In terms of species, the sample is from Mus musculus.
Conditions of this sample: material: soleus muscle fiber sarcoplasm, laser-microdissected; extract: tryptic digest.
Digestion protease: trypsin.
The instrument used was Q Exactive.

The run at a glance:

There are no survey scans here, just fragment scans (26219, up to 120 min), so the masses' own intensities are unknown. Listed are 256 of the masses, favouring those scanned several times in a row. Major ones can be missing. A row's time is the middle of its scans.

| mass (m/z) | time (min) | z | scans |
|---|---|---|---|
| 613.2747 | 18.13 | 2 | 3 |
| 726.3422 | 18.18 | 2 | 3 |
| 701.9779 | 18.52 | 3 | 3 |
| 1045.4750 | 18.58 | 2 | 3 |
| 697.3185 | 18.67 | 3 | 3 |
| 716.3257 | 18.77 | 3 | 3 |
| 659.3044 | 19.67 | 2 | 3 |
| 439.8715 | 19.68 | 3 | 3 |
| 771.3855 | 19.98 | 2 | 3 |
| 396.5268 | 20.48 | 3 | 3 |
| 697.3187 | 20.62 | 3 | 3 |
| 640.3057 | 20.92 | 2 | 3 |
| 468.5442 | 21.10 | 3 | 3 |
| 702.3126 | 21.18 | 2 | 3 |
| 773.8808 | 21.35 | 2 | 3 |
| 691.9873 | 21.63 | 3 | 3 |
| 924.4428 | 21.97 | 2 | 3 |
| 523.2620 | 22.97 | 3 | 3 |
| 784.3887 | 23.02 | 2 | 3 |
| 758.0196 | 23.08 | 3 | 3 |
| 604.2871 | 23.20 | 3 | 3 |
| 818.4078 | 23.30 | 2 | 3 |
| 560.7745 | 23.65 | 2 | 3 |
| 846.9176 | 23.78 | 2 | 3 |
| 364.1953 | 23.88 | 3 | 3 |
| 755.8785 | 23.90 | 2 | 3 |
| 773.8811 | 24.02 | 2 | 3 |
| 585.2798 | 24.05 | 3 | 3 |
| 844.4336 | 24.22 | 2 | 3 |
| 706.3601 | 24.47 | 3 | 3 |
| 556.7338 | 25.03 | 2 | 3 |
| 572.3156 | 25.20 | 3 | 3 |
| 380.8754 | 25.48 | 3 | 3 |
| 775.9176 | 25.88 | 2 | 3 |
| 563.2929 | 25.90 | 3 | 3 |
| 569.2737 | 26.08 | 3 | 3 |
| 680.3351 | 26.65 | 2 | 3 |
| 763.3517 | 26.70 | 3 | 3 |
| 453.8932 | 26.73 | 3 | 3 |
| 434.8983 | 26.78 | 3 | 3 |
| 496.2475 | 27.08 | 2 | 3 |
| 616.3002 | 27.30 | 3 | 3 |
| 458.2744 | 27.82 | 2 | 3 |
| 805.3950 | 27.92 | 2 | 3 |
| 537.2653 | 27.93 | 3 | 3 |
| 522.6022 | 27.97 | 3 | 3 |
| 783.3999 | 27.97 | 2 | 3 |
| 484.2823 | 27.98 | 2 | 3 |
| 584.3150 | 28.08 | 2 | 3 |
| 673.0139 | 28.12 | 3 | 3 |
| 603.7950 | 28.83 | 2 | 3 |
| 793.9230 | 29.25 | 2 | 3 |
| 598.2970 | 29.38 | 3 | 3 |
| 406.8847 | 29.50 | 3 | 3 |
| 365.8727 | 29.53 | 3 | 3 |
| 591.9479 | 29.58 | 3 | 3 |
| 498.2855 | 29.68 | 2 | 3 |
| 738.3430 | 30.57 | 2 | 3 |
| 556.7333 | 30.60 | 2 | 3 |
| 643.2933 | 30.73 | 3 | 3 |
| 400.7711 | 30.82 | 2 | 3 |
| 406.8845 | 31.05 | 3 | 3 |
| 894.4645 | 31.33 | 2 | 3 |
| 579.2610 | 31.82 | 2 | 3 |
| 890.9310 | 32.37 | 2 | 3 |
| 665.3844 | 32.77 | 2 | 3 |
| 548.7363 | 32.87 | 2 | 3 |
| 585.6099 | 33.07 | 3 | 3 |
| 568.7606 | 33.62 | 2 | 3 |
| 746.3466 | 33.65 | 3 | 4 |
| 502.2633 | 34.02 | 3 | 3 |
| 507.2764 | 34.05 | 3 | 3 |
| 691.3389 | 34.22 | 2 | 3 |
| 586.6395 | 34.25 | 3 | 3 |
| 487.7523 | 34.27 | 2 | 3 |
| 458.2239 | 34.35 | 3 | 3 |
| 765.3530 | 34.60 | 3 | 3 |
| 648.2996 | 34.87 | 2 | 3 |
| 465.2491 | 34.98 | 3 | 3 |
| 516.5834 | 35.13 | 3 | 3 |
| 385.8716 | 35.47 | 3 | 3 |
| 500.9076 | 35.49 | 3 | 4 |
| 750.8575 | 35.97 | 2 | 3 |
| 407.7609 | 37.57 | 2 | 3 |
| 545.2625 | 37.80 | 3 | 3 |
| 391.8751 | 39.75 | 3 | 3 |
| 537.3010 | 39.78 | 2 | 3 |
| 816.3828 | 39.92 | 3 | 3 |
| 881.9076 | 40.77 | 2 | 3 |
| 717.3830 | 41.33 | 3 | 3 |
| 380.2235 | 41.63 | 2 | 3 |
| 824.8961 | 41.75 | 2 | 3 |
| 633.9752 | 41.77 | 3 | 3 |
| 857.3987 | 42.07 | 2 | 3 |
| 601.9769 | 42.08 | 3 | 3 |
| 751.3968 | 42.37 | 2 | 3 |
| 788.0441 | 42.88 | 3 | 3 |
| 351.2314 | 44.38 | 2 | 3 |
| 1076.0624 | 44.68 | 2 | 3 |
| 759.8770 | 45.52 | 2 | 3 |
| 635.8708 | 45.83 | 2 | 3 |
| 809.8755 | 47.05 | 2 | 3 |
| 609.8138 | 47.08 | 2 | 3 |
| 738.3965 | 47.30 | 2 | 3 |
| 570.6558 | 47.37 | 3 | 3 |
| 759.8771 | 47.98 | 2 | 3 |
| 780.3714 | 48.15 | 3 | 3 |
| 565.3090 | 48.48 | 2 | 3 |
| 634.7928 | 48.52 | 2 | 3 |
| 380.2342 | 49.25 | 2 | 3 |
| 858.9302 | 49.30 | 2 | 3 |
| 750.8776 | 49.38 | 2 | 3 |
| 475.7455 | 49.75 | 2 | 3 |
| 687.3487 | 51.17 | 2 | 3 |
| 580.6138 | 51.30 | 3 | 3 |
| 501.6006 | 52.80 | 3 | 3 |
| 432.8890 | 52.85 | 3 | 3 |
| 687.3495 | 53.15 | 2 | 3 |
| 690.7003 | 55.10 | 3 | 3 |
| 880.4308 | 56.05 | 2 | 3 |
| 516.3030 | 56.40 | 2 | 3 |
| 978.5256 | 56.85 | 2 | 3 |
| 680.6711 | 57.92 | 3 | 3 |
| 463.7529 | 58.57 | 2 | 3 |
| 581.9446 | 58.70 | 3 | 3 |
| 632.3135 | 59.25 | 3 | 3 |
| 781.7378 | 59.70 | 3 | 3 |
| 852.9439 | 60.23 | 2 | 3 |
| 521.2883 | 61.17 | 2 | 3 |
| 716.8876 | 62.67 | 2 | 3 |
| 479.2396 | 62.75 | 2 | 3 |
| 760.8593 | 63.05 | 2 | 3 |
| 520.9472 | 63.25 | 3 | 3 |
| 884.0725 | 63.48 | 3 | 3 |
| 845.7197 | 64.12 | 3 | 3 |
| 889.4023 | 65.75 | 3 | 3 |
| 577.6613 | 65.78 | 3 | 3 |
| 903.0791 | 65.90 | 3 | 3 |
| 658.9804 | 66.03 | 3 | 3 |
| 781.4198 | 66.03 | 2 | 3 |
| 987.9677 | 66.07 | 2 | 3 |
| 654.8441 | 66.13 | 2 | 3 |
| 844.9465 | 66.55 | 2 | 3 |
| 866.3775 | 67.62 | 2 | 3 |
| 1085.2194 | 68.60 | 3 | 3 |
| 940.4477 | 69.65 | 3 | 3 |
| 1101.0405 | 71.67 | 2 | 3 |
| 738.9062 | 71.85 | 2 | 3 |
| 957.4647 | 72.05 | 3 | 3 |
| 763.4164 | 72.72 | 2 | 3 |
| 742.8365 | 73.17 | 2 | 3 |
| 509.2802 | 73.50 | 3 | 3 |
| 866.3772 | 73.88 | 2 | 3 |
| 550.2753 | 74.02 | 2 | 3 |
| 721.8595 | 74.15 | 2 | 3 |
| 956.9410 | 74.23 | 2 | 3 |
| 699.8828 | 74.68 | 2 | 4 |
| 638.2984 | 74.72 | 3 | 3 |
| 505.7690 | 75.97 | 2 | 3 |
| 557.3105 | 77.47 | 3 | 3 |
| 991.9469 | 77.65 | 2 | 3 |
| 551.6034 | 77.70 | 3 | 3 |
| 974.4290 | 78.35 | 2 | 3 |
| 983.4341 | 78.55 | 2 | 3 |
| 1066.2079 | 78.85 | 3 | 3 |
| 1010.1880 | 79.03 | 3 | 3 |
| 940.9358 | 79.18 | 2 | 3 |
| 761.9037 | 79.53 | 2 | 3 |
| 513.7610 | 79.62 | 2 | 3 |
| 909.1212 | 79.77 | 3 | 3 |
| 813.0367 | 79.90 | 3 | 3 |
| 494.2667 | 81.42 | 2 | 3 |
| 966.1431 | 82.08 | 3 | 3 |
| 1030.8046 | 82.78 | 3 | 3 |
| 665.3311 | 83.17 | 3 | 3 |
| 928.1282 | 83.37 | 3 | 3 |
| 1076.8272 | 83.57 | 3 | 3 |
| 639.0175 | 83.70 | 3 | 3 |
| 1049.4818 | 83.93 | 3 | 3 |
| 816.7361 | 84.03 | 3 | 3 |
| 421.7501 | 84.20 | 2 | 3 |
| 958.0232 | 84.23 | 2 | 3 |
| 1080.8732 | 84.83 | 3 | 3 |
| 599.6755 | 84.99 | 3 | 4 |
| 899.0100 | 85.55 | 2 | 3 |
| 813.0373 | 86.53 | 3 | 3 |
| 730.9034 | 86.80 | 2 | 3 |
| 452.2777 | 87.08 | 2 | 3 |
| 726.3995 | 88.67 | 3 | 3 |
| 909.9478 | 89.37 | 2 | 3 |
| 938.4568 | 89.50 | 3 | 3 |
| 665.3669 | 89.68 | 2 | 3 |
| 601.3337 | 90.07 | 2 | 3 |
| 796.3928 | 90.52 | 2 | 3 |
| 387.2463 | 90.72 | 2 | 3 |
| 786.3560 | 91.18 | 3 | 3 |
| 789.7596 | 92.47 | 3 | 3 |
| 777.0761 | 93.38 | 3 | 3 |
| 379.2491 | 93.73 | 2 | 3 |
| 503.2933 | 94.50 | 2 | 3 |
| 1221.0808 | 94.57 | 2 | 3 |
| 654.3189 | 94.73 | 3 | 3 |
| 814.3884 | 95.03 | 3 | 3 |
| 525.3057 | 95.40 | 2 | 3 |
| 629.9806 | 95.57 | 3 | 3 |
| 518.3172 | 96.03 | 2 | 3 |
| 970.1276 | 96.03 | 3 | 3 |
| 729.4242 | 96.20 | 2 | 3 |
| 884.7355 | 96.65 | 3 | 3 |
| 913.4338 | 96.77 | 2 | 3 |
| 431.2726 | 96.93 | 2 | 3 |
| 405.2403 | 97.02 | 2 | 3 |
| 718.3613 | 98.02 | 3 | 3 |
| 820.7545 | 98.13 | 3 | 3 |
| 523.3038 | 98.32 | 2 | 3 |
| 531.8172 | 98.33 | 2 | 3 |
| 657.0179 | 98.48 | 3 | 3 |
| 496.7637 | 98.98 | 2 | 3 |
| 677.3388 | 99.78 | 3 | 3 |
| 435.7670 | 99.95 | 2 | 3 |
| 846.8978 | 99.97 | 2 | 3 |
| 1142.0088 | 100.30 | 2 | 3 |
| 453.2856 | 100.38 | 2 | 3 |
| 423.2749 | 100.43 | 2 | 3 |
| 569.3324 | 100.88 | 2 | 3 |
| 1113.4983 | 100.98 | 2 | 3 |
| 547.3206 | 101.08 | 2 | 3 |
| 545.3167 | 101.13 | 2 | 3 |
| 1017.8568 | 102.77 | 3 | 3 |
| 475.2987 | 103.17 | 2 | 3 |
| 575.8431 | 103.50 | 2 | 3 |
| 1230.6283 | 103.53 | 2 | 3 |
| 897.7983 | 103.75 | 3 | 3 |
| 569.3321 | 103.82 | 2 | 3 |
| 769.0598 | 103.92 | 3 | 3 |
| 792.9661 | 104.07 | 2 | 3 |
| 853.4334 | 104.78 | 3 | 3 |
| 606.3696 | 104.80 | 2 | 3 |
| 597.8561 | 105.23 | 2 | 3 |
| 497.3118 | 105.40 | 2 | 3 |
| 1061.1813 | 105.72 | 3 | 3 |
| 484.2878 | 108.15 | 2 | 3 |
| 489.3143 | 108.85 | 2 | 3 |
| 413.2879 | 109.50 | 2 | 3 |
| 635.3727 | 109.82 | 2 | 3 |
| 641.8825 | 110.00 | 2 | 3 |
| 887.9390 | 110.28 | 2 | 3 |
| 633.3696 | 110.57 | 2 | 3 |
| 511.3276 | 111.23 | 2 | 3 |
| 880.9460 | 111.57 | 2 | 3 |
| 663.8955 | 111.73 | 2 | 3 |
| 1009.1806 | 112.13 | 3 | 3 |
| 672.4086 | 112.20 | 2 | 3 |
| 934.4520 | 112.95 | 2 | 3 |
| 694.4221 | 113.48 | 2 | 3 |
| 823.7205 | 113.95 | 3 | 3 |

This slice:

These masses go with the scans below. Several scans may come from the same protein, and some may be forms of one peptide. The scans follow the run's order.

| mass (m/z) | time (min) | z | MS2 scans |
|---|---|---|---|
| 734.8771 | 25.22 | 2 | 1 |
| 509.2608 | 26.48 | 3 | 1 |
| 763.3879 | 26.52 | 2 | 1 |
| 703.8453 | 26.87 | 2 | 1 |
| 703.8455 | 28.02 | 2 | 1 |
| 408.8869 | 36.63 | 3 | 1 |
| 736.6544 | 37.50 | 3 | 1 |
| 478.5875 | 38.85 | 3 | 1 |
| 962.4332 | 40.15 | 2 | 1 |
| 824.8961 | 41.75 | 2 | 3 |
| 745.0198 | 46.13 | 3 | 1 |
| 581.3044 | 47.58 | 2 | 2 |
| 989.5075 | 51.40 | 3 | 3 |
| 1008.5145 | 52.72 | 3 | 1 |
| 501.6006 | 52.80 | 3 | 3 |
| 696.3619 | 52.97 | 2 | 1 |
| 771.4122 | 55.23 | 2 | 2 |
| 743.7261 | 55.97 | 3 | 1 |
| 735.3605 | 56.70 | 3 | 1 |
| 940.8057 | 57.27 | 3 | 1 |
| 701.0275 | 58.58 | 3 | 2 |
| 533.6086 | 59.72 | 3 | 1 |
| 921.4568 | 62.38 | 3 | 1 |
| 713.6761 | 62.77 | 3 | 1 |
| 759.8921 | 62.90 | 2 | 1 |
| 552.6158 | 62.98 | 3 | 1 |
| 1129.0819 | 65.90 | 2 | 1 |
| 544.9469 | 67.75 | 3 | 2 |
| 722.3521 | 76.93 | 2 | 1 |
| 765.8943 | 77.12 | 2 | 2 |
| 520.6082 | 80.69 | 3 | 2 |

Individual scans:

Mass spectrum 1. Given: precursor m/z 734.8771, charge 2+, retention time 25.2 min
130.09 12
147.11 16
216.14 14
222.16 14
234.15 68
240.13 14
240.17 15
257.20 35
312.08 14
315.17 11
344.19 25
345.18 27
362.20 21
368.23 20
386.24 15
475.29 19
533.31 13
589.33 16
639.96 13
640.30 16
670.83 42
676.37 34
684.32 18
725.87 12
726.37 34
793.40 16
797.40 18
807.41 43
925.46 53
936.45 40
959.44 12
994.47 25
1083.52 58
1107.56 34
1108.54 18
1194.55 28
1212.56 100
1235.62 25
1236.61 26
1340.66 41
Suggested sequence: KKEFEMSNLQSK
Certainty: near certain
Competing matches: none in contention
Protein: Myosin-2 (Myh2, G3UW82) (or a close relative)
Matched peaks: 130.09 = y1-NH3, 147.11 = y1, 216.14 = y2-H2O, 234.15 = y2, 240.17 = b2-NH3, 257.20 = b2, 315.17 = internal SNL, 344.19 = y3-H2O, 345.18 = y3-NH3, 362.20 = y3, 368.23 = b3-H2O, 386.24 = b3, 475.29 = y4, 533.31 = b4, 589.33 = y5, 670.83 = y11++, 676.37 = y6, 725.87 = precursor-H2O++, 726.37 = precursor-NH3++, 793.40 = b6, 807.41 = y7, 936.45 = y8, 994.47 = b8, 1083.52 = y9, 1107.56 = b9, 1194.55 = y10-H2O, 1212.56 = y10, 1235.62 = b10, 1236.61 = b10 iso1, 1340.66 = y11

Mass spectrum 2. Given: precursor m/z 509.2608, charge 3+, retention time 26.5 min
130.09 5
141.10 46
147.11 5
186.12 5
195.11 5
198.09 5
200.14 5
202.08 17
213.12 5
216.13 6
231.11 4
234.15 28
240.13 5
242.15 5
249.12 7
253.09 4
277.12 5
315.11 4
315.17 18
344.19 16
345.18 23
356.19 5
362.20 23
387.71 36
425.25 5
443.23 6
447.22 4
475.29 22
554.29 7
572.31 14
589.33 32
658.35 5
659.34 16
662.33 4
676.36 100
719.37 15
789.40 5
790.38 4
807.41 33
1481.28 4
Relative to scan 1, this peptide measures about 57.02 Da heavier. Shared peaks include that scan's y1, y2, y3, y4, y5, y6 and y7.
Suggested sequence: (+57.02)-KKEFEMSNLQSK
Certainty: very likely
Competing matches: none in contention
Protein: Myosin-2 (Myh2, G3UW82) (or a close relative)
Matched peaks: 130.09 = y1-NH3, 147.11 = y1, 186.12 = b1, 202.08 = internal SN, 216.13 = y2-H2O, 234.15 = y2, 242.15 = internal LQ, 249.12 = internal EF-CO, 277.12 = internal EF, 315.17 = internal SNL, 344.19 = y3-H2O, 345.18 = y3-NH3, 356.19 = internal NLQ, 362.20 = y3, 425.25 = b3-H2O, 443.23 = internal SNLQ, 475.29 = y4, 572.31 = y5-NH3, 589.33 = y5, 658.35 = y6-H2O, 659.34 = y6-NH3, 676.36 = y6, 719.37 = b5, 789.40 = y7-H2O, 790.38 = y7-NH3, 807.41 = y7

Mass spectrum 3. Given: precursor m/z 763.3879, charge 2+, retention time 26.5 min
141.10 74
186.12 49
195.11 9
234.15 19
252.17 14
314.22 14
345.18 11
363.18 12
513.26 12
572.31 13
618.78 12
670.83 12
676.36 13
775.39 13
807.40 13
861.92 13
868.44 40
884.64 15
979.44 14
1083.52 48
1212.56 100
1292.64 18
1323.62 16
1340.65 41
The same neutral mass as scan 2, at another charge and at about the same time. Shared peaks include scan 2's b1, y2, y6 and y7.
Suggested sequence: (+57.02)-KKEFEMSNLQSK
Certainty: very likely
Competing matches: K(+57.02)KEFEMSNLQSK [long shot]
The peaks do not settle the modification site.
Protein: Myosin-2 (Myh2, G3UW82) (or a close relative)
Matched peaks for the leading candidate: 186.12 = b1, 234.15 = y2, 314.22 = b2, 345.18 = y3-NH3, 670.83 = y11++, 676.36 = y6, 807.40 = y7, 1083.52 = y9, 1212.56 = y10, 1292.64 = b10, 1323.62 = y11-NH3, 1340.65 = y11

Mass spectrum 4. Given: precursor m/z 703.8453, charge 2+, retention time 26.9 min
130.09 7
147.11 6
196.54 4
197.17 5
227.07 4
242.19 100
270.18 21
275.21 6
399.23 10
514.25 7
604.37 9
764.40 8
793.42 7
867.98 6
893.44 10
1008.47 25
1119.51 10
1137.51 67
Suggested sequence: K(+27.99)LEDEC(+57.02)SELKK
Certainty: likely
Competing matches: (+27.99)-KLEDEC(+57.02)SELKK [long shot]
The peaks do not settle the modification site.
Protein: Myosin-2 (Myh2, G3UW82) (or a close relative)
Matched peaks for the leading candidate: 130.09 = y1-NH3, 147.11 = y1, 242.19 = a2, 270.18 = b2, 275.21 = y2, 399.23 = b3, 514.25 = b4, 604.37 = y5, 764.40 = y6, 893.44 = y7, 1008.47 = y8, 1119.51 = y9-H2O, 1137.51 = y9

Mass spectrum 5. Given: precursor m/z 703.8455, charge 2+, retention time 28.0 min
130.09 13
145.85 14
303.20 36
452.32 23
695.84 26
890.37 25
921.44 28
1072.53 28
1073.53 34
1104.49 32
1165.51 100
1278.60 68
Suggested sequence: KLEDEC(+57.02)SELK(+27.99)K
Certainty: long shot
Competing matches: KLEDEC(+57.02)SELKK(+27.99) [long shot]
The peaks do not settle the modification site.
Protein: Myosin-2 (Myh2, G3UW82) (or a close relative), if the peptide is right
Matched peaks for the leading candidate: 130.09 = y1-NH3, 303.20 = y2, 921.44 = y7, 1104.49 = b9, 1165.51 = y9, 1278.60 = y10

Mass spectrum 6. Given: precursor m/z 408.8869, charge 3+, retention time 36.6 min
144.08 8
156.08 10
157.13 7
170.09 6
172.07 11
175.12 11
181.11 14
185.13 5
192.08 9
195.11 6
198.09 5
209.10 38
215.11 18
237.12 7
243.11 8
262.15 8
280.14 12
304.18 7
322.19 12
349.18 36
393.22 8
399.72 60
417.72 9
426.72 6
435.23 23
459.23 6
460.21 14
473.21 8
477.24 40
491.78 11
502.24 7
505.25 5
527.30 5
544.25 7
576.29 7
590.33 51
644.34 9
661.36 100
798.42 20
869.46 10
Suggested sequence: (+57.02)-NALAHALQSSR
Certainty: very likely
Competing matches: none in contention
Protein: Myosin-2 (Myh2, G3UW82) (or a close relative)
Matched peaks: 144.08 = a1, 157.13 = internal AL-CO, 172.07 = b1, 175.12 = y1, 181.11 = internal AH-CO, 185.13 = internal AL, 209.10 = internal AH, 215.11 = a2, 243.11 = b2, 262.15 = y2, 280.14 = internal AHA, 322.19 = internal LAH, 349.18 = y3, 393.22 = internal ALAH, 399.72 = y7++, 426.72 = y8-NH3++, 435.23 = y8++, 459.23 = y4-H2O, 460.21 = y4-NH3, 477.24 = y4, 491.78 = y9++, 527.30 = y10++, 590.33 = y5, 644.34 = y6-NH3, 661.36 = y6, 798.42 = y7, 869.46 = y8

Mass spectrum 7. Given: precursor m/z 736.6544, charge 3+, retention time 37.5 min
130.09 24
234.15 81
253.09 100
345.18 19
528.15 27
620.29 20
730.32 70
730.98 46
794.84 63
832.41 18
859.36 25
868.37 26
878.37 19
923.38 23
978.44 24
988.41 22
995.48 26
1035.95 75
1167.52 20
Suggested sequence: HDC(+57.02)DLLREQYEEEQESK
Certainty: near certain
Competing matches: none in contention
Protein: Myosin-2 (Myh2, G3UW82)
Matched peaks: 130.09 = y1-NH3, 234.15 = y2, 253.09 = b2, 345.18 = y3-H2O, 528.15 = b4, 620.29 = y5, 730.32 = b11++, 730.98 = precursor-NH3+++, 794.84 = b12++, 859.36 = b13++, 878.37 = y7, 923.38 = b14++, 978.44 = y15++, 1035.95 = y16++, 1167.52 = b9

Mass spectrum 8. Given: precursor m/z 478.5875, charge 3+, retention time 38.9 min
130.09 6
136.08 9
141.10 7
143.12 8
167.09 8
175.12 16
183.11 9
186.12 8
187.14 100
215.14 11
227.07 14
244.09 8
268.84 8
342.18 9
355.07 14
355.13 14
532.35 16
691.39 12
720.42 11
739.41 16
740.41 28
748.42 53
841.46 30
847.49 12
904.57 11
Suggested sequence: TLEDQVSELK(+57.02)SK
Certainty: long shot
Competing matches: none in contention
Protein: Myosin-2 (Myh2, G3UW82) (or a close relative), if the peptide is right
Matched peaks: 130.09 = y1-NH3, 187.14 = a2, 215.14 = b2, 244.09 = internal DQ, 532.35 = y4, 748.42 = y6, 847.49 = y7

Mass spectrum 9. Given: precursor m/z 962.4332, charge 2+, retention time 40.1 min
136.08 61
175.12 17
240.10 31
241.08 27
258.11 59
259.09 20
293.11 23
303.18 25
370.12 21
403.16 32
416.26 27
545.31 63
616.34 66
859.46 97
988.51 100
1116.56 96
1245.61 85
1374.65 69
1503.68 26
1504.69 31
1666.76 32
Suggested sequence: EQYEEEQESK(+27.99)AELQR
Certainty: very likely
Competing matches: none in contention
Protein: Myosin-2 (Myh2, G3UW82)
Matched peaks: 136.08 = imm. Y, 175.12 = y1, 240.10 = b2-H2O, 241.08 = b2-NH3, 258.11 = b2, 259.09 = internal EE, 293.11 = internal YE, 303.18 = y2, 403.16 = b3-H2O, 416.26 = y3, 545.31 = y4, 616.34 = y5, 859.46 = y7, 988.51 = y8, 1116.56 = y9, 1245.61 = y10, 1374.65 = y11, 1503.68 = y12, 1504.69 = y12 iso1, 1666.76 = y13

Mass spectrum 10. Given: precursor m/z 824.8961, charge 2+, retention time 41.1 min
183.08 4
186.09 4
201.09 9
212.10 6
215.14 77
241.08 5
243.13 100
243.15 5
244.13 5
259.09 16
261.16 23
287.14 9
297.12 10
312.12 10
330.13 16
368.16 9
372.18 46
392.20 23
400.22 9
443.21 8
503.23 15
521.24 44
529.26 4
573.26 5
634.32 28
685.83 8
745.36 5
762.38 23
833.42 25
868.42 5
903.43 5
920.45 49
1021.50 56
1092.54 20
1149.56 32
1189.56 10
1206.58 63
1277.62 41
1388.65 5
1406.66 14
Suggested sequence: LEEAGGATSAQIEMNK
Certainty: near certain
Competing matches: none in contention
Protein: Myosin-2 (Myh2, G3UW82) (or a close relative)
Matched peaks: 183.08 = internal EA-H2O, 186.09 = internal AGG, 201.09 = internal EA, 215.14 = a2, 241.08 = internal EE-H2O, 243.13 = b2, 243.15 = y2-H2O, 244.13 = y2-NH3, 259.09 = internal EE, 261.16 = y2, 287.14 = internal SAQ, 312.12 = internal EEA-H2O, 330.13 = internal EEA, 372.18 = b3, 392.20 = y3, 400.22 = internal SAQI, 443.21 = b4, 503.23 = y4-H2O, 521.24 = y4, 634.32 = y5, 745.36 = y6-NH3, 762.38 = y6, 833.42 = y7, 920.45 = y8, 1021.50 = y9, 1092.54 = y10, 1149.56 = y11, 1189.56 = y12-NH3, 1206.58 = y12, 1277.62 = y13, 1406.66 = y14

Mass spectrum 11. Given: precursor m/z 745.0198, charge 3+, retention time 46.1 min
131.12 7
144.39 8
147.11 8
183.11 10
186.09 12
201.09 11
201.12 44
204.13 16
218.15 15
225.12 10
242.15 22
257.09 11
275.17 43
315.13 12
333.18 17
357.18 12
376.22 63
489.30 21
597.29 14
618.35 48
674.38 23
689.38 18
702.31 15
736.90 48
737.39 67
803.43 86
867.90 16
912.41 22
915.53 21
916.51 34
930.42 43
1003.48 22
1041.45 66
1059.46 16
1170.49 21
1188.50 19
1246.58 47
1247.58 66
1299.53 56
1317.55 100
Suggested sequence: none found

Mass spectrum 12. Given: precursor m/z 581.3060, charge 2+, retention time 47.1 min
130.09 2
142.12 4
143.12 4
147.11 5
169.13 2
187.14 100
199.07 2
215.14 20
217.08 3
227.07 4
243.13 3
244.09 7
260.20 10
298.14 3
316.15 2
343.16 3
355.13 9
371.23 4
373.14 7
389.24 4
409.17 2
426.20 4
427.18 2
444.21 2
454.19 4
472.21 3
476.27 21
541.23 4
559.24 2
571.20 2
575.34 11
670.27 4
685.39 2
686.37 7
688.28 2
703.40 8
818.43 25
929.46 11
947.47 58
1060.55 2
Suggested sequence: TLEDQVSELK
Certainty: near certain
Competing matches: none in contention
Protein: Myosin-2 (Myh2, G3UW82) (or a close relative)
Matched peaks: 130.09 = y1-NH3, 147.11 = y1, 187.14 = a2, 199.07 = internal SE-H2O, 215.14 = b2, 217.08 = internal SE, 243.13 = internal LE, 244.09 = internal DQ, 260.20 = y2, 298.14 = internal VSE-H2O, 316.15 = internal VSE, 343.16 = internal DQV, 355.13 = internal EDQ-H2O, 371.23 = y3-H2O, 373.14 = internal EDQ, 389.24 = y3, 444.21 = internal QVSE, 472.21 = internal EDQV, 476.27 = y4, 575.34 = y5, 685.39 = y6-H2O, 686.37 = y6-NH3, 703.40 = y6, 818.43 = y7, 929.46 = y8-H2O, 947.47 = y8, 1060.55 = y9

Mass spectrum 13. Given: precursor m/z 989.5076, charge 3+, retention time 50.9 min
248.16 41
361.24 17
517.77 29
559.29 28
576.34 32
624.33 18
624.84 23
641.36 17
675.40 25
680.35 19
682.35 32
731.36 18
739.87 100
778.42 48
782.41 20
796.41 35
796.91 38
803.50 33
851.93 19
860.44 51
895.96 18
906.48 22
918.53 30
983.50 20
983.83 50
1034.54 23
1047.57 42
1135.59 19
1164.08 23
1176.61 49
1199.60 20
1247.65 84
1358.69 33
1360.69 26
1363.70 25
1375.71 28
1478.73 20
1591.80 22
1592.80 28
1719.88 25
Suggested sequence: KALQEAHQQTLDDLQAEEDKVNTLTK
Certainty: near certain
Competing matches: none in contention
Protein: Myosin-2 (Myh2, G3UW82) (or a close relative)
Matched peaks: 248.16 = y2, 361.24 = y3, 517.77 = b9++, 559.29 = b10-H2O++, 576.34 = y5, 624.33 = y11++, 624.84 = b11++, 641.36 = b6, 675.40 = y6, 682.35 = b12++, 731.36 = b13-NH3++, 739.87 = b13++, 778.42 = b7, 796.41 = b14++, 796.91 = b14++ iso1, 803.50 = y7, 851.93 = b15-NH3++, 860.44 = b15++, 895.96 = b16++, 906.48 = b8, 918.53 = y8, 983.50 = precursor-H2O+++, 983.83 = precursor-NH3+++, 1034.54 = b9, 1047.57 = y9, 1135.59 = b10, 1176.61 = y10, 1247.65 = y11, 1358.69 = y12-NH3, 1363.70 = b12, 1375.71 = y12, 1478.73 = b13, 1591.80 = b14, 1592.80 = b14 iso1, 1719.88 = b15

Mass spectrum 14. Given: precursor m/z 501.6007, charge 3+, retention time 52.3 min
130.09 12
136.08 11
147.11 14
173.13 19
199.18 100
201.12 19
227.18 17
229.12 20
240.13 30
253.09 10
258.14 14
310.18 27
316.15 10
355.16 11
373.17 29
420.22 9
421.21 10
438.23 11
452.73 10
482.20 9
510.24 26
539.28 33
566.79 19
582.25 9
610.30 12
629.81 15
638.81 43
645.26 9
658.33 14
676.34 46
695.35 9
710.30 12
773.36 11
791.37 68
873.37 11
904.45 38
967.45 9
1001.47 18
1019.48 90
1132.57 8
Suggested sequence: LLGSIDIDHTQYK
Certainty: near certain
Competing matches: none in contention
Protein: Myosin-2 (Myh2, G3UW82) (or a close relative)
Matched peaks: 130.09 = y1-NH3, 136.08 = imm. Y, 147.11 = y1, 173.13 = internal SI-CO, 199.18 = a2, 201.12 = internal SI, 227.18 = b2, 229.12 = internal ID, 240.13 = internal LGS-H2O, 253.09 = internal DH, 258.14 = internal LGS, 310.18 = y2, 316.15 = internal SID, 373.17 = internal GSID, 420.22 = y3-H2O, 421.21 = y3-NH3, 438.23 = y3, 452.73 = y7++, 482.20 = internal DHTQ, 510.24 = y8++, 539.28 = y4, 566.79 = y9++, 610.30 = y10++, 629.81 = y11-H2O++, 638.81 = y11++, 658.33 = y5-H2O, 676.34 = y5, 695.35 = y12++, 773.36 = y6-H2O, 791.37 = y6, 904.45 = y7, 1001.47 = y8-H2O, 1019.48 = y8, 1132.57 = y9

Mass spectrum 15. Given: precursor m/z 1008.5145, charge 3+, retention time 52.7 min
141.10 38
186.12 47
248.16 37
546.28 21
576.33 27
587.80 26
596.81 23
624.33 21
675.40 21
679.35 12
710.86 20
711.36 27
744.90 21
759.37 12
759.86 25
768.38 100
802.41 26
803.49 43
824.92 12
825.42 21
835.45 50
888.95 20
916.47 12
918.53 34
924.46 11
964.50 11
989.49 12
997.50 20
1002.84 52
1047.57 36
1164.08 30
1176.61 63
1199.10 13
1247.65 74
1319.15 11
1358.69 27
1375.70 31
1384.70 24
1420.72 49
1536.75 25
Against scan 13, the neutral mass is about 57.02 Da heavier. The peaks in common include that scan's y6, y7, y8, y9, y10, y11, y11++ and y12. Moved by the same mass, divided by the ion's charge: scan 13's b7 to 835.45, b9++ to 546.28, b12 to 1420.72, b12++ to 710.86, b13++ to 768.38.
Suggested sequence: (+57.02)-KALQEAHQQTLDDLQAEEDKVNTLTK
Certainty: very likely
Competing matches: K(+57.02)ALQEAHQQTLDDLQAEEDKVNTLTK [long shot]
The peaks do not settle the modification site.
Protein: Myosin-2 (Myh2, G3UW82) (or a close relative)
Matched peaks for the leading candidate: 186.12 = b1, 248.16 = y2, 546.28 = b9++, 576.33 = y5, 587.80 = b10-H2O++, 596.81 = b10++, 624.33 = y11++, 675.40 = y6, 679.35 = y12-H2O++, 710.86 = b12++, 711.36 = b12++ iso1, 744.90 = y13++, 759.37 = b13-H2O++, 759.86 = b13-NH3++, 768.38 = b13++, 802.41 = y14++, 803.49 = y7, 824.92 = b14++, 825.42 = b14++ iso1, 835.45 = b7, 888.95 = b15++, 916.47 = y16++, 918.53 = y8, 924.46 = b16++, 1002.84 = precursor-NH3+++, 1047.57 = y9, 1176.61 = y10, 1199.10 = y21++, 1247.65 = y11, 1319.15 = y23-NH3++, 1358.69 = y12-NH3, 1375.70 = y12, 1420.72 = b12

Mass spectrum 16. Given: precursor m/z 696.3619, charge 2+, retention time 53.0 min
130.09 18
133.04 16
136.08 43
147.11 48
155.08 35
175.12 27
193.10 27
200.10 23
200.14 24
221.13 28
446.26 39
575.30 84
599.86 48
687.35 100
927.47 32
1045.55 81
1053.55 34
Suggested sequence: QAFTQQIEE(+57.02)LK
Certainty: likely
Competing matches: QAFTQQIE(+57.02)ELK [long shot]
The peaks do not settle the modification site.
Protein: Myosin-2 (Myh2, G3UW82) (or a close relative), if the peptide is right
Matched peaks for the leading candidate: 130.09 = y1-NH3, 147.11 = y1, 200.10 = b2, 446.26 = y3, 575.30 = y4, 687.35 = precursor-H2O++, 927.47 = y7-NH3, 1045.55 = y8

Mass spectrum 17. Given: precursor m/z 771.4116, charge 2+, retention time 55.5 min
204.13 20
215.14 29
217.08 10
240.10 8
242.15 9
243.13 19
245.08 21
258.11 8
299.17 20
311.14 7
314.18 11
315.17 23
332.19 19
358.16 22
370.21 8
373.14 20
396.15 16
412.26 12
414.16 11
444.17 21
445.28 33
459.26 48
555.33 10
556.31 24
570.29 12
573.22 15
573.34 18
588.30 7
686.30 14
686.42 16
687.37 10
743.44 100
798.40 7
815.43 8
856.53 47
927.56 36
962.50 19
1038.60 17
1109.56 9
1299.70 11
Suggested sequence: none found

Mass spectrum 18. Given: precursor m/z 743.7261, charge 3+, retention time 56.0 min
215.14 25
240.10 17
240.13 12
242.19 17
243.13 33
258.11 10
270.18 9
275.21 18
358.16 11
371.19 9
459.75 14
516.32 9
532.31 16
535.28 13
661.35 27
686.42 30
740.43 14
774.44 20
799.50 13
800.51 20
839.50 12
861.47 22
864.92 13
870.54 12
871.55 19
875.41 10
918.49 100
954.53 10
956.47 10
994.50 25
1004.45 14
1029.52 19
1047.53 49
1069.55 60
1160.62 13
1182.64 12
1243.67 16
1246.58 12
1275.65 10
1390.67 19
Suggested sequence: IKLEQQVDDLEGSLEQEKK
Certainty: near certain
Competing matches: none in contention
Protein: Myosin-2 (Myh2, G3UW82) (or a close relative)
Matched peaks: 240.10 = internal EQ-H2O, 242.19 = b2, 258.11 = internal EQ, 275.21 = y2, 371.19 = internal LEQ, 459.75 = y8++, 532.31 = y4, 535.28 = b9++, 661.35 = y5, 740.43 = b6, 774.44 = y6, 839.50 = b7, 861.47 = y7, 864.92 = y15-NH3++, 918.49 = y8, 954.53 = b8, 994.50 = y17++, 1029.52 = y9-H2O, 1047.53 = y9, 1069.55 = b9, 1160.62 = y10, 1182.64 = b10, 1275.65 = y11, 1390.67 = y12
Another precursor seems to contribute: IEDEQAIGIQLQK (2+, m/z 742.90): 243.13 = b2, 358.16 = b3, 516.32 = y4, 686.42 = y6, 799.50 = y7, 870.54 = y8

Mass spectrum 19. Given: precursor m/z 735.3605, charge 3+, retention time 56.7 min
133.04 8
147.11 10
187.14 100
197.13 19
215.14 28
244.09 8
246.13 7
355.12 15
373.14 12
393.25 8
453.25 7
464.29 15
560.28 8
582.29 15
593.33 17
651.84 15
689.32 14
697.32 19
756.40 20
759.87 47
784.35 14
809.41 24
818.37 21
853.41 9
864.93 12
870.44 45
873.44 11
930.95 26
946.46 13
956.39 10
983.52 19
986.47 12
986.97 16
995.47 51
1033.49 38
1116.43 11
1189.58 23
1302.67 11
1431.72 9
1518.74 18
Against scan 12, this peptide measures about 1042.46 Da heavier. The peaks in common include scan 12's b2. Shifted by that mass: scan 12's y1 to 1189.58 (y9 here), y2 to 1302.67 (y10 here), y3 to 1431.72 (y11 here), y4 to 1518.74 (y12 here).
Suggested sequence: TLEDQVSELK(+27.99)SKEEEQQR
Certainty: very likely
Competing matches: none in contention
Protein: Myosin-2 (Myh2, G3UW82) (or a close relative)
Matched peaks: 187.14 = a2, 197.13 = b2-H2O, 215.14 = b2, 244.09 = internal DQ, 355.12 = internal EDQ-H2O, 373.14 = internal EDQ, 560.28 = y4, 651.84 = y10++, 689.32 = y5, 759.87 = y12++, 809.41 = y13++, 818.37 = y6, 864.93 = y14-NH3++, 873.44 = y14++, 930.95 = y15++, 946.46 = y7, 986.47 = y16-H2O++, 986.97 = y16-NH3++, 995.47 = y16++, 1033.49 = y8, 1189.58 = y9, 1302.67 = y10, 1431.72 = y11, 1518.74 = y12

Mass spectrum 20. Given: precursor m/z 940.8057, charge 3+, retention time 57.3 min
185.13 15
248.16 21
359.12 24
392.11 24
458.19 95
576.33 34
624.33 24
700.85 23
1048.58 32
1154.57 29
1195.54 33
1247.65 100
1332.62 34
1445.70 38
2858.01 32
Suggested sequence: ALQEAHQQTLD(-18.01)DLQAEEDKVNTLTK
Certainty: long shot
Competing matches: ALQEAHQQTLDD(-18.01)LQAEEDKVNTLTK [long shot]; ALQEAHQQT(-18.01)LDDLQAEEDKVNTLTK [long shot]
The peaks do not settle the modification site.
Protein: Myosin-2 (Myh2, G3UW82) (or a close relative), if the peptide is right
Matched peaks for the leading candidate: 185.13 = b2, 248.16 = y2, 458.19 = internal QAEE, 576.33 = y5, 624.33 = y11++, 1154.57 = y20++, 1247.65 = y11, 1332.62 = b12, 1445.70 = b13

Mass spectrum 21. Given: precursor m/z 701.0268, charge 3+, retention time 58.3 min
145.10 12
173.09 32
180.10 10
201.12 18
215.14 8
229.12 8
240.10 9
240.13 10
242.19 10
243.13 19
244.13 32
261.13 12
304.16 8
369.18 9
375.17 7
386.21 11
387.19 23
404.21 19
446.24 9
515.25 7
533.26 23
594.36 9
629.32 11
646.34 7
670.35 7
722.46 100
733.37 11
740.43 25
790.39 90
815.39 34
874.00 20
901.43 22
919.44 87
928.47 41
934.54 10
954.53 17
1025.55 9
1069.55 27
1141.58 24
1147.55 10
Compared with scan 18, the neutral mass is about 128.10 Da lighter. The peaks in common include that scan's b2, b6, b8 and b9. Shifted by that mass: scan 18's y4 to 404.21 (y3 here), y5 to 533.26 (y4 here), y6 to 646.34 (y5 here), y7 to 733.37 (y6 here), y8 to 790.39 (y7 here).
Suggested sequence: IKLEQQVDDLEGSLEQEK
Certainty: near certain
Competing matches: none in contention
Protein: Myosin-2 (Myh2, G3UW82) (or a close relative)
Matched peaks: 201.12 = internal SL, 215.14 = internal LE-CO, 229.12 = internal DL, 242.19 = b2, 243.13 = internal LE, 386.21 = y3-H2O, 387.19 = y3-NH3, 404.21 = y3, 515.25 = y4-H2O, 533.26 = y4, 594.36 = b5-H2O, 646.34 = y5, 733.37 = y6, 740.43 = b6, 790.39 = y7, 901.43 = y8-H2O, 919.44 = y8, 954.53 = b8, 1069.55 = b9, 1147.55 = y10

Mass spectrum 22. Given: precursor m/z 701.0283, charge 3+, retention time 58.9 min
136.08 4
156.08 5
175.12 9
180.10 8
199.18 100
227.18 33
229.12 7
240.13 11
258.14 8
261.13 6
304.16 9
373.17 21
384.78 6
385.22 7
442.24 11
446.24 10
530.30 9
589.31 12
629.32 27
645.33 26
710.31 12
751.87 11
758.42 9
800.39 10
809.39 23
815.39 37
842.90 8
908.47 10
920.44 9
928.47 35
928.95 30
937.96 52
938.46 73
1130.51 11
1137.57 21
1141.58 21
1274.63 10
Compared with scan 14, the neutral mass is about 598.28 Da heavier. The peaks in common include scan 14's b2. Shifted by that mass, divided by the ion's charge: scan 14's y2 to 908.47 (y7 here), y4 to 1137.57 (y9 here), y5 to 1274.63 (y10 here), y7++ to 751.87 (y12++ here), y8++ to 809.39 (y13++ here).
Suggested sequence: LLGSIDIDHTQYK(+27.99)FGHTK
Certainty: very likely
Competing matches: none in contention
Protein: Myosin-2 (Myh2, G3UW82) (or a close relative)
Matched peaks: 136.08 = imm. Y, 199.18 = a2, 227.18 = b2, 229.12 = internal ID, 240.13 = internal LGS-H2O, 258.14 = internal LGS, 373.17 = internal GSID, 385.22 = y3, 442.24 = y4, 589.31 = y5, 751.87 = y12++, 800.39 = y13-H2O++, 809.39 = y13++, 908.47 = y7, 928.95 = y16-H2O++, 937.96 = y16++, 938.46 = y16++ iso1, 1137.57 = y9, 1274.63 = y10

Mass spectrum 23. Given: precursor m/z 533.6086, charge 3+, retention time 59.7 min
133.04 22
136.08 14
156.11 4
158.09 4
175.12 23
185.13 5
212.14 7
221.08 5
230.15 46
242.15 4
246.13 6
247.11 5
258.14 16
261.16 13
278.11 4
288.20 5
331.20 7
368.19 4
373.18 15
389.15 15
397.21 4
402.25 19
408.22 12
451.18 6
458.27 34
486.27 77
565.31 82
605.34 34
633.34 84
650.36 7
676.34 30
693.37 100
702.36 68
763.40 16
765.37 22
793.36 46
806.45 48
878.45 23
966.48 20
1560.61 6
Suggested sequence: RESIFC(+57.02)IQYNIR
Certainty: near certain
Competing matches: none in contention
Protein: Myosin-2 (Myh2, G3UW82) (or a close relative)
Matched peaks: 133.04 = imm. C(cam), 136.08 = imm. Y, 158.09 = y1-NH3, 175.12 = y1, 242.15 = internal IQ, 278.11 = internal YN, 288.20 = y2, 373.18 = b3, 402.25 = y3, 458.27 = a4, 486.27 = b4, 565.31 = y4, 605.34 = a5, 633.34 = b5, 676.34 = y5-NH3, 693.37 = y5, 765.37 = a6, 793.36 = b6, 806.45 = y6, 966.48 = y7

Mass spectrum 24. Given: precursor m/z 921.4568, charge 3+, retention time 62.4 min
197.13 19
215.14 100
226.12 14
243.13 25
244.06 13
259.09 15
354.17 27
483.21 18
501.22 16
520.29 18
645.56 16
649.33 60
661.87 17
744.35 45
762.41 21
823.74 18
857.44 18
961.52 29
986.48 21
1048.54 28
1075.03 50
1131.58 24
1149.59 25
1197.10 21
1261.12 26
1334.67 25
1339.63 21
Suggested sequence: ELEEISERLEEAGGATSAQIEMNKK
Certainty: very likely
Competing matches: none in contention
Protein: Myosin-2 (Myh2, G3UW82) (or a close relative)
Matched peaks: 215.14 = a2, 243.13 = b2, 259.09 = internal EE, 354.17 = b3-H2O, 483.21 = b4-H2O, 501.22 = b4, 520.29 = y4, 649.33 = y5, 762.41 = y6, 961.52 = y8, 986.48 = b8, 1048.54 = y9, 1075.03 = y20++, 1131.58 = y21++, 1149.59 = y10, 1334.67 = y13, 1339.63 = b11-H2O

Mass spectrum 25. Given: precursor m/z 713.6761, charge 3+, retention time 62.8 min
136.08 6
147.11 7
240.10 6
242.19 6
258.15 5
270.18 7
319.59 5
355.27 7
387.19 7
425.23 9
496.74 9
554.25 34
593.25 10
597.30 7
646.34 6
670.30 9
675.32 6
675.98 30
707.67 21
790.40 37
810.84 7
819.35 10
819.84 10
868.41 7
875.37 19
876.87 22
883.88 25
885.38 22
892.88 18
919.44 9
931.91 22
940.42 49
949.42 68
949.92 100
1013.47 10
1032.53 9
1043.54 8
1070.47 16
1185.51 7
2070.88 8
Compared with scan 21, this peptide measures about 37.95 Da heavier. The peaks in common include scan 21's b2, y5, y7 and y8. Moved by the same mass: scan 21's y10 to 1185.51.
Suggested sequence: IKLEQQVDDLEGSLEQEK + a calcium ion in place of two protons (+37.947 Da) (site open)
Certainty: very likely
Competing matches: none in contention
Protein: Myosin-2 (Myh2, G3UW82) (or a close relative)
Matched peaks: 147.11 = y1, 242.19 = b2, 258.15 = y2-H2O, 355.27 = b3, 387.19 = y3-NH3, 554.25 = b9++, 593.25 = y10++, 646.34 = y5, 675.32 = b11++, 675.98 = y17+++, 707.67 = precursor-H2O+++, 790.40 = y7, 819.35 = y14-H2O++, 819.84 = y14-NH3++, 868.41 = b15++, 883.88 = y15-H2O++, 892.88 = y15++, 919.44 = y8, 940.42 = y16-H2O++, 949.42 = y16++, 949.92 = y16++ iso1, 1013.47 = y17++, 1032.53 = y9, 1185.51 = y10

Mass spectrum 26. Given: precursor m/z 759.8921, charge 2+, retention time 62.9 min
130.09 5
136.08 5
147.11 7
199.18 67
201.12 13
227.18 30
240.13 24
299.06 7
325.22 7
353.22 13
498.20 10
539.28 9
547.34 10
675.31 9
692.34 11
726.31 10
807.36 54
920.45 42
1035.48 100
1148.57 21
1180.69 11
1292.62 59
Compared with scan 14, the neutral mass is about 15.99 Da heavier. Recurring here: that scan's b2, y1 and y4. Shifted by that mass: that scan's y5 to 692.34, y6 to 807.36, y7 to 920.45, y8 to 1035.48, y9 to 1148.57.
Suggested sequence: LLGSIDIDH(+15.99)TQYK
Certainty: very likely
Competing matches: none in contention
Protein: Myosin-2 (Myh2, G3UW82) (or a close relative)
Matched peaks: 130.09 = y1-NH3, 136.08 = imm. Y, 147.11 = y1, 199.18 = a2, 201.12 = internal SI, 227.18 = b2, 353.22 = b4-H2O, 498.20 = internal DH(+15.99)TQ, 539.28 = y4, 675.31 = y5-NH3, 692.34 = y5, 807.36 = y6, 920.45 = y7, 1035.48 = y8, 1148.57 = y9, 1292.62 = y11

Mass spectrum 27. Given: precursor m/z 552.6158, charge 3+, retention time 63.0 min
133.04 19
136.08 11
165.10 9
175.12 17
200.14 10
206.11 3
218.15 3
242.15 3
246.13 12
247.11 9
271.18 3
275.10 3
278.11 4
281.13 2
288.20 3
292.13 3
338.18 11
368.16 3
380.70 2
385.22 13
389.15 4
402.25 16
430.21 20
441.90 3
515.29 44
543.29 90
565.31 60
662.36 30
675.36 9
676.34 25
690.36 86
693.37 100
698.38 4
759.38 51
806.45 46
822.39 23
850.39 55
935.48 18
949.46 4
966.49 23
Relative to scan 23, the neutral mass is about 57.02 Da heavier. Recurring here: that scan's y1, y2, y3, y4, y5, y6 and y7. Shifted by that mass: that scan's b3 to 430.21, b4 to 543.29, b5 to 690.36, b6 to 850.39.
Suggested sequence: (+57.02)-RESIFC(+57.02)IQYNIR
Certainty: likely
Competing matches: RE(+57.02)SIFC(+57.02)IQYNIR [long shot]
The peaks do not settle the modification site.
Protein: Myosin-2 (Myh2, G3UW82) (or a close relative), if the peptide is right
Matched peaks for the leading candidate: 133.04 = imm. C(cam), 136.08 = imm. Y, 175.12 = y1, 242.15 = internal IQ, 271.18 = y2-NH3, 278.11 = internal YN, 288.20 = y2, 292.13 = internal QY, 385.22 = y3-NH3, 402.25 = y3, 430.21 = b3, 515.29 = a4, 543.29 = b4, 565.31 = y4, 662.36 = a5, 676.34 = y5-NH3, 690.36 = b5, 693.37 = y5, 806.45 = y6, 822.39 = a6, 850.39 = b6, 949.46 = y7-NH3, 966.49 = y7

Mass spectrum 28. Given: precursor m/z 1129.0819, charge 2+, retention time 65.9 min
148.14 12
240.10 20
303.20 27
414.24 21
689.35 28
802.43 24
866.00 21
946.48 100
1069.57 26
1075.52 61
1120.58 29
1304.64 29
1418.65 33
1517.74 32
Suggested sequence: IKLEQQVDDLEGSLEQEK(+27.99)K
Certainty: toss-up
Competing matches: none in contention
Protein: Myosin-2 (Myh2, G3UW82) (or a close relative), if the peptide is right
Matched peaks: 303.20 = y2, 414.24 = y3-H2O, 689.35 = y5, 802.43 = y6, 946.48 = y8, 1069.57 = b9, 1075.52 = y9, 1120.58 = precursor-NH3++, 1418.65 = y12, 1517.74 = y13

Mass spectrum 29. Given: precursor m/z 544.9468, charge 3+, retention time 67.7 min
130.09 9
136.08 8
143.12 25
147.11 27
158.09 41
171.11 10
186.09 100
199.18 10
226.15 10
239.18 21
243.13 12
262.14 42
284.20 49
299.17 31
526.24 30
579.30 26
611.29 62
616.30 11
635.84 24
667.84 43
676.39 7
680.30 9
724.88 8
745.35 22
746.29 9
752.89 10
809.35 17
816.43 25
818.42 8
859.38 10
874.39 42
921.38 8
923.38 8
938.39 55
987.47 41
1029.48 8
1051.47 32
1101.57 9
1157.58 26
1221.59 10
Suggested sequence: (+57.02)-AGLLGLLEEM(+15.99)RDDK
Certainty: very likely
Competing matches: none in contention
Protein: Myosin-2 (Myh2, G3UW82) (or a close relative)
Matched peaks: 130.09 = y1-NH3, 143.12 = internal GL-CO, 147.11 = y1, 158.09 = a2, 171.11 = internal GL, 186.09 = b2, 243.13 = internal LE, 262.14 = y2, 284.20 = internal GLL, 299.17 = b3, 526.24 = y8++, 579.30 = y10-CH4SO++, 611.29 = y10++, 616.30 = y5-CH4SO, 635.84 = y11-CH4SO++, 667.84 = y11++, 680.30 = y5, 745.35 = y6-CH4SO, 752.89 = y13++, 809.35 = y6, 874.39 = y7-CH4SO, 938.39 = y7, 987.47 = y8-CH4SO, 1051.47 = y8, 1157.58 = y10-CH4SO, 1221.59 = y10

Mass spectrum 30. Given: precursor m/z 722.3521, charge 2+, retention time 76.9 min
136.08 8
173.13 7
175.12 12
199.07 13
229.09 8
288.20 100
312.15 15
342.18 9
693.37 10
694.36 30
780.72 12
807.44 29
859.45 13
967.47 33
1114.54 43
Suggested sequence: ESIFC(+57.02)IQYN(+0.98)IR
Certainty: near certain
Competing matches: none in contention
Protein: Myosin-2 (Myh2, G3UW82) (or a close relative)
Matched peaks: 136.08 = imm. Y, 175.12 = y1, 199.07 = b2-H2O, 288.20 = y2, 312.15 = b3-H2O, 694.36 = y5, 807.44 = y6, 967.47 = y7, 1114.54 = y8

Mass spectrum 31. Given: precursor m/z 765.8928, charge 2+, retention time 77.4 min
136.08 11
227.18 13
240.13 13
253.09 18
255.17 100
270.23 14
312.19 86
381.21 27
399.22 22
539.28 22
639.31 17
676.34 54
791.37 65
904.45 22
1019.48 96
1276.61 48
Compared with scan 14, this peptide measures about 27.99 Da heavier. The peaks in common include scan 14's y4, y5, y6, y7 and y8. Moved by the same mass: that scan's b2 to 255.17.
Suggested sequence: (+27.99)-LLGSIDIDHTQYK
Certainty: very likely
Competing matches: none in contention
Protein: Myosin-2 (Myh2, G3UW82) (or a close relative)
Matched peaks: 136.08 = imm. Y, 227.18 = a2, 253.09 = internal DH, 255.17 = b2, 312.19 = b3, 381.21 = b4-H2O, 399.22 = b4, 539.28 = y4, 676.34 = y5, 791.37 = y6, 904.45 = y7, 1019.48 = y8, 1276.61 = y11

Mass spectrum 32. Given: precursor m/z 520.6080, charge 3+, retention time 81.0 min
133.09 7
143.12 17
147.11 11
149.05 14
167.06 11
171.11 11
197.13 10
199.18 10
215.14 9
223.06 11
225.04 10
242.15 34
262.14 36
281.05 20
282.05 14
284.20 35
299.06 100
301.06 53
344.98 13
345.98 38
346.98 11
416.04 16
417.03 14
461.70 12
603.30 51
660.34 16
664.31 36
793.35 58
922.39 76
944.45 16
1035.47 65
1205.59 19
Suggested sequence: AGLLGLLEEMRDDK
Certainty: near certain
Competing matches: none in contention
Protein: Myosin-2 (Myh2, G3UW82) (or a close relative)
Matched peaks: 143.12 = internal GL-CO, 147.11 = y1, 171.11 = internal GL, 242.15 = b3, 262.14 = y2, 284.20 = internal GLL, 461.70 = y7++, 603.30 = y10++, 664.31 = y5, 793.35 = y6, 922.39 = y7, 1035.47 = y8, 1205.59 = y10

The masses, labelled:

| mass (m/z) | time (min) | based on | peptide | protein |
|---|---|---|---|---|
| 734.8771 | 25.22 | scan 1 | KKEFEMSNLQSK | Myh2 (or a close relative) |
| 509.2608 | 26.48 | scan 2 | (+57.02)-KKEFEMSNLQSK | Myh2 (or a close relative) |
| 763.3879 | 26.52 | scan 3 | (+57.02)-KKEFEMSNLQSK (site uncertain) | Myh2 (or a close relative) |
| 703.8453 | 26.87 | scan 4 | K(+27.99)LEDEC(+57.02)SELKK (site uncertain) | Myh2 (or a close relative) |
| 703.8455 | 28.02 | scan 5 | KLEDEC(+57.02)SELK(+27.99)K (only a guess) | Myh2 (or a close relative), if the peptide is right |
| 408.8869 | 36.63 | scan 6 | (+57.02)-NALAHALQSSR | Myh2 (or a close relative) |
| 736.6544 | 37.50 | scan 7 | HDC(+57.02)DLLREQYEEEQESK | Myh2 |
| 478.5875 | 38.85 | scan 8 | TLEDQVSELK(+57.02)SK (only a guess) | Myh2 (or a close relative), if the peptide is right |
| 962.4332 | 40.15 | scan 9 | EQYEEEQESK(+27.99)AELQR | Myh2 |
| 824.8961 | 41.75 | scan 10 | LEEAGGATSAQIEMNK | Myh2 (or a close relative) |
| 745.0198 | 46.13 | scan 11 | not assigned | - |
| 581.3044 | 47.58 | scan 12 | TLEDQVSELK | Myh2 (or a close relative) |
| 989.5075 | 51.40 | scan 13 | KALQEAHQQTLDDLQAEEDKVNTLTK | Myh2 (or a close relative) |
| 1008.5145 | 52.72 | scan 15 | (+57.02)-KALQEAHQQTLDDLQAEEDKVNTLTK (site uncertain) | Myh2 (or a close relative) |
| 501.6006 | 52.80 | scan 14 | LLGSIDIDHTQYK | Myh2 (or a close relative) |
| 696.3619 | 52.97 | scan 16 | QAFTQQIEE(+57.02)LK (uncertain) | Myh2 (or a close relative), if the peptide is right |
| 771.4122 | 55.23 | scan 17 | not assigned | - |
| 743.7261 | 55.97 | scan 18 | IKLEQQVDDLEGSLEQEKK | Myh2 (or a close relative) |
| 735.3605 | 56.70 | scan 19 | TLEDQVSELK(+27.99)SKEEEQQR | Myh2 (or a close relative) |
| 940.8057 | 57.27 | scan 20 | ALQEAHQQTLD(-18.01)DLQAEEDKVNTLTK (only a guess) | Myh2 (or a close relative), if the peptide is right |
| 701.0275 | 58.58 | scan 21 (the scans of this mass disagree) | IKLEQQVDDLEGSLEQEK | Myh2 (or a close relative) |
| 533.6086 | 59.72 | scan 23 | RESIFC(+57.02)IQYNIR | Myh2 (or a close relative) |
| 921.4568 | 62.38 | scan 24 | ELEEISERLEEAGGATSAQIEMNKK | Myh2 (or a close relative) |
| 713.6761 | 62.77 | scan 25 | IKLEQQVDDLEGSLEQEK with a calcium ion in place of two protons (+37.947 Da); the site is not settled | Myh2 (or a close relative) |
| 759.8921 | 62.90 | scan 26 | LLGSIDIDH(+15.99)TQYK | Myh2 (or a close relative) |
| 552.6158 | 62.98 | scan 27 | (+57.02)-RESIFC(+57.02)IQYNIR (uncertain) | Myh2 (or a close relative), if the peptide is right |
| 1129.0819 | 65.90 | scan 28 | IKLEQQVDDLEGSLEQEK(+27.99)K (only a guess) | Myh2 (or a close relative), if the peptide is right |
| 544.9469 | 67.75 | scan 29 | (+57.02)-AGLLGLLEEM(+15.99)RDDK | Myh2 (or a close relative) |
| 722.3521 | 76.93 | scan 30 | ESIFC(+57.02)IQYN(+0.98)IR | Myh2 (or a close relative) |
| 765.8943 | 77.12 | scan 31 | (+27.99)-LLGSIDIDHTQYK | Myh2 (or a close relative) |
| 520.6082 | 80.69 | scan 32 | AGLLGLLEEMRDDK | Myh2 (or a close relative) |

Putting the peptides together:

- Scans 1, 2, 3, 4, 6, 7, 9, 10, 12, 13, 14, 15, 18, 19, 21, 22, 23, 24, 25, 26, 29, 30, 31 and 32: 17 peptides of Myosin-2 (Myh2, G3UW82). These scans cover residues 752-769, 774-787, 815-826, 949-959, 1004-1029, 1032-1050, 1089-1100, 1149-1173, 1258-1275 and 1334-1366 of its 1942 residues. 15 of the peptides could also come from a close relative. Scans 5, 8, 16, 20, 27 and 28 may belong here too.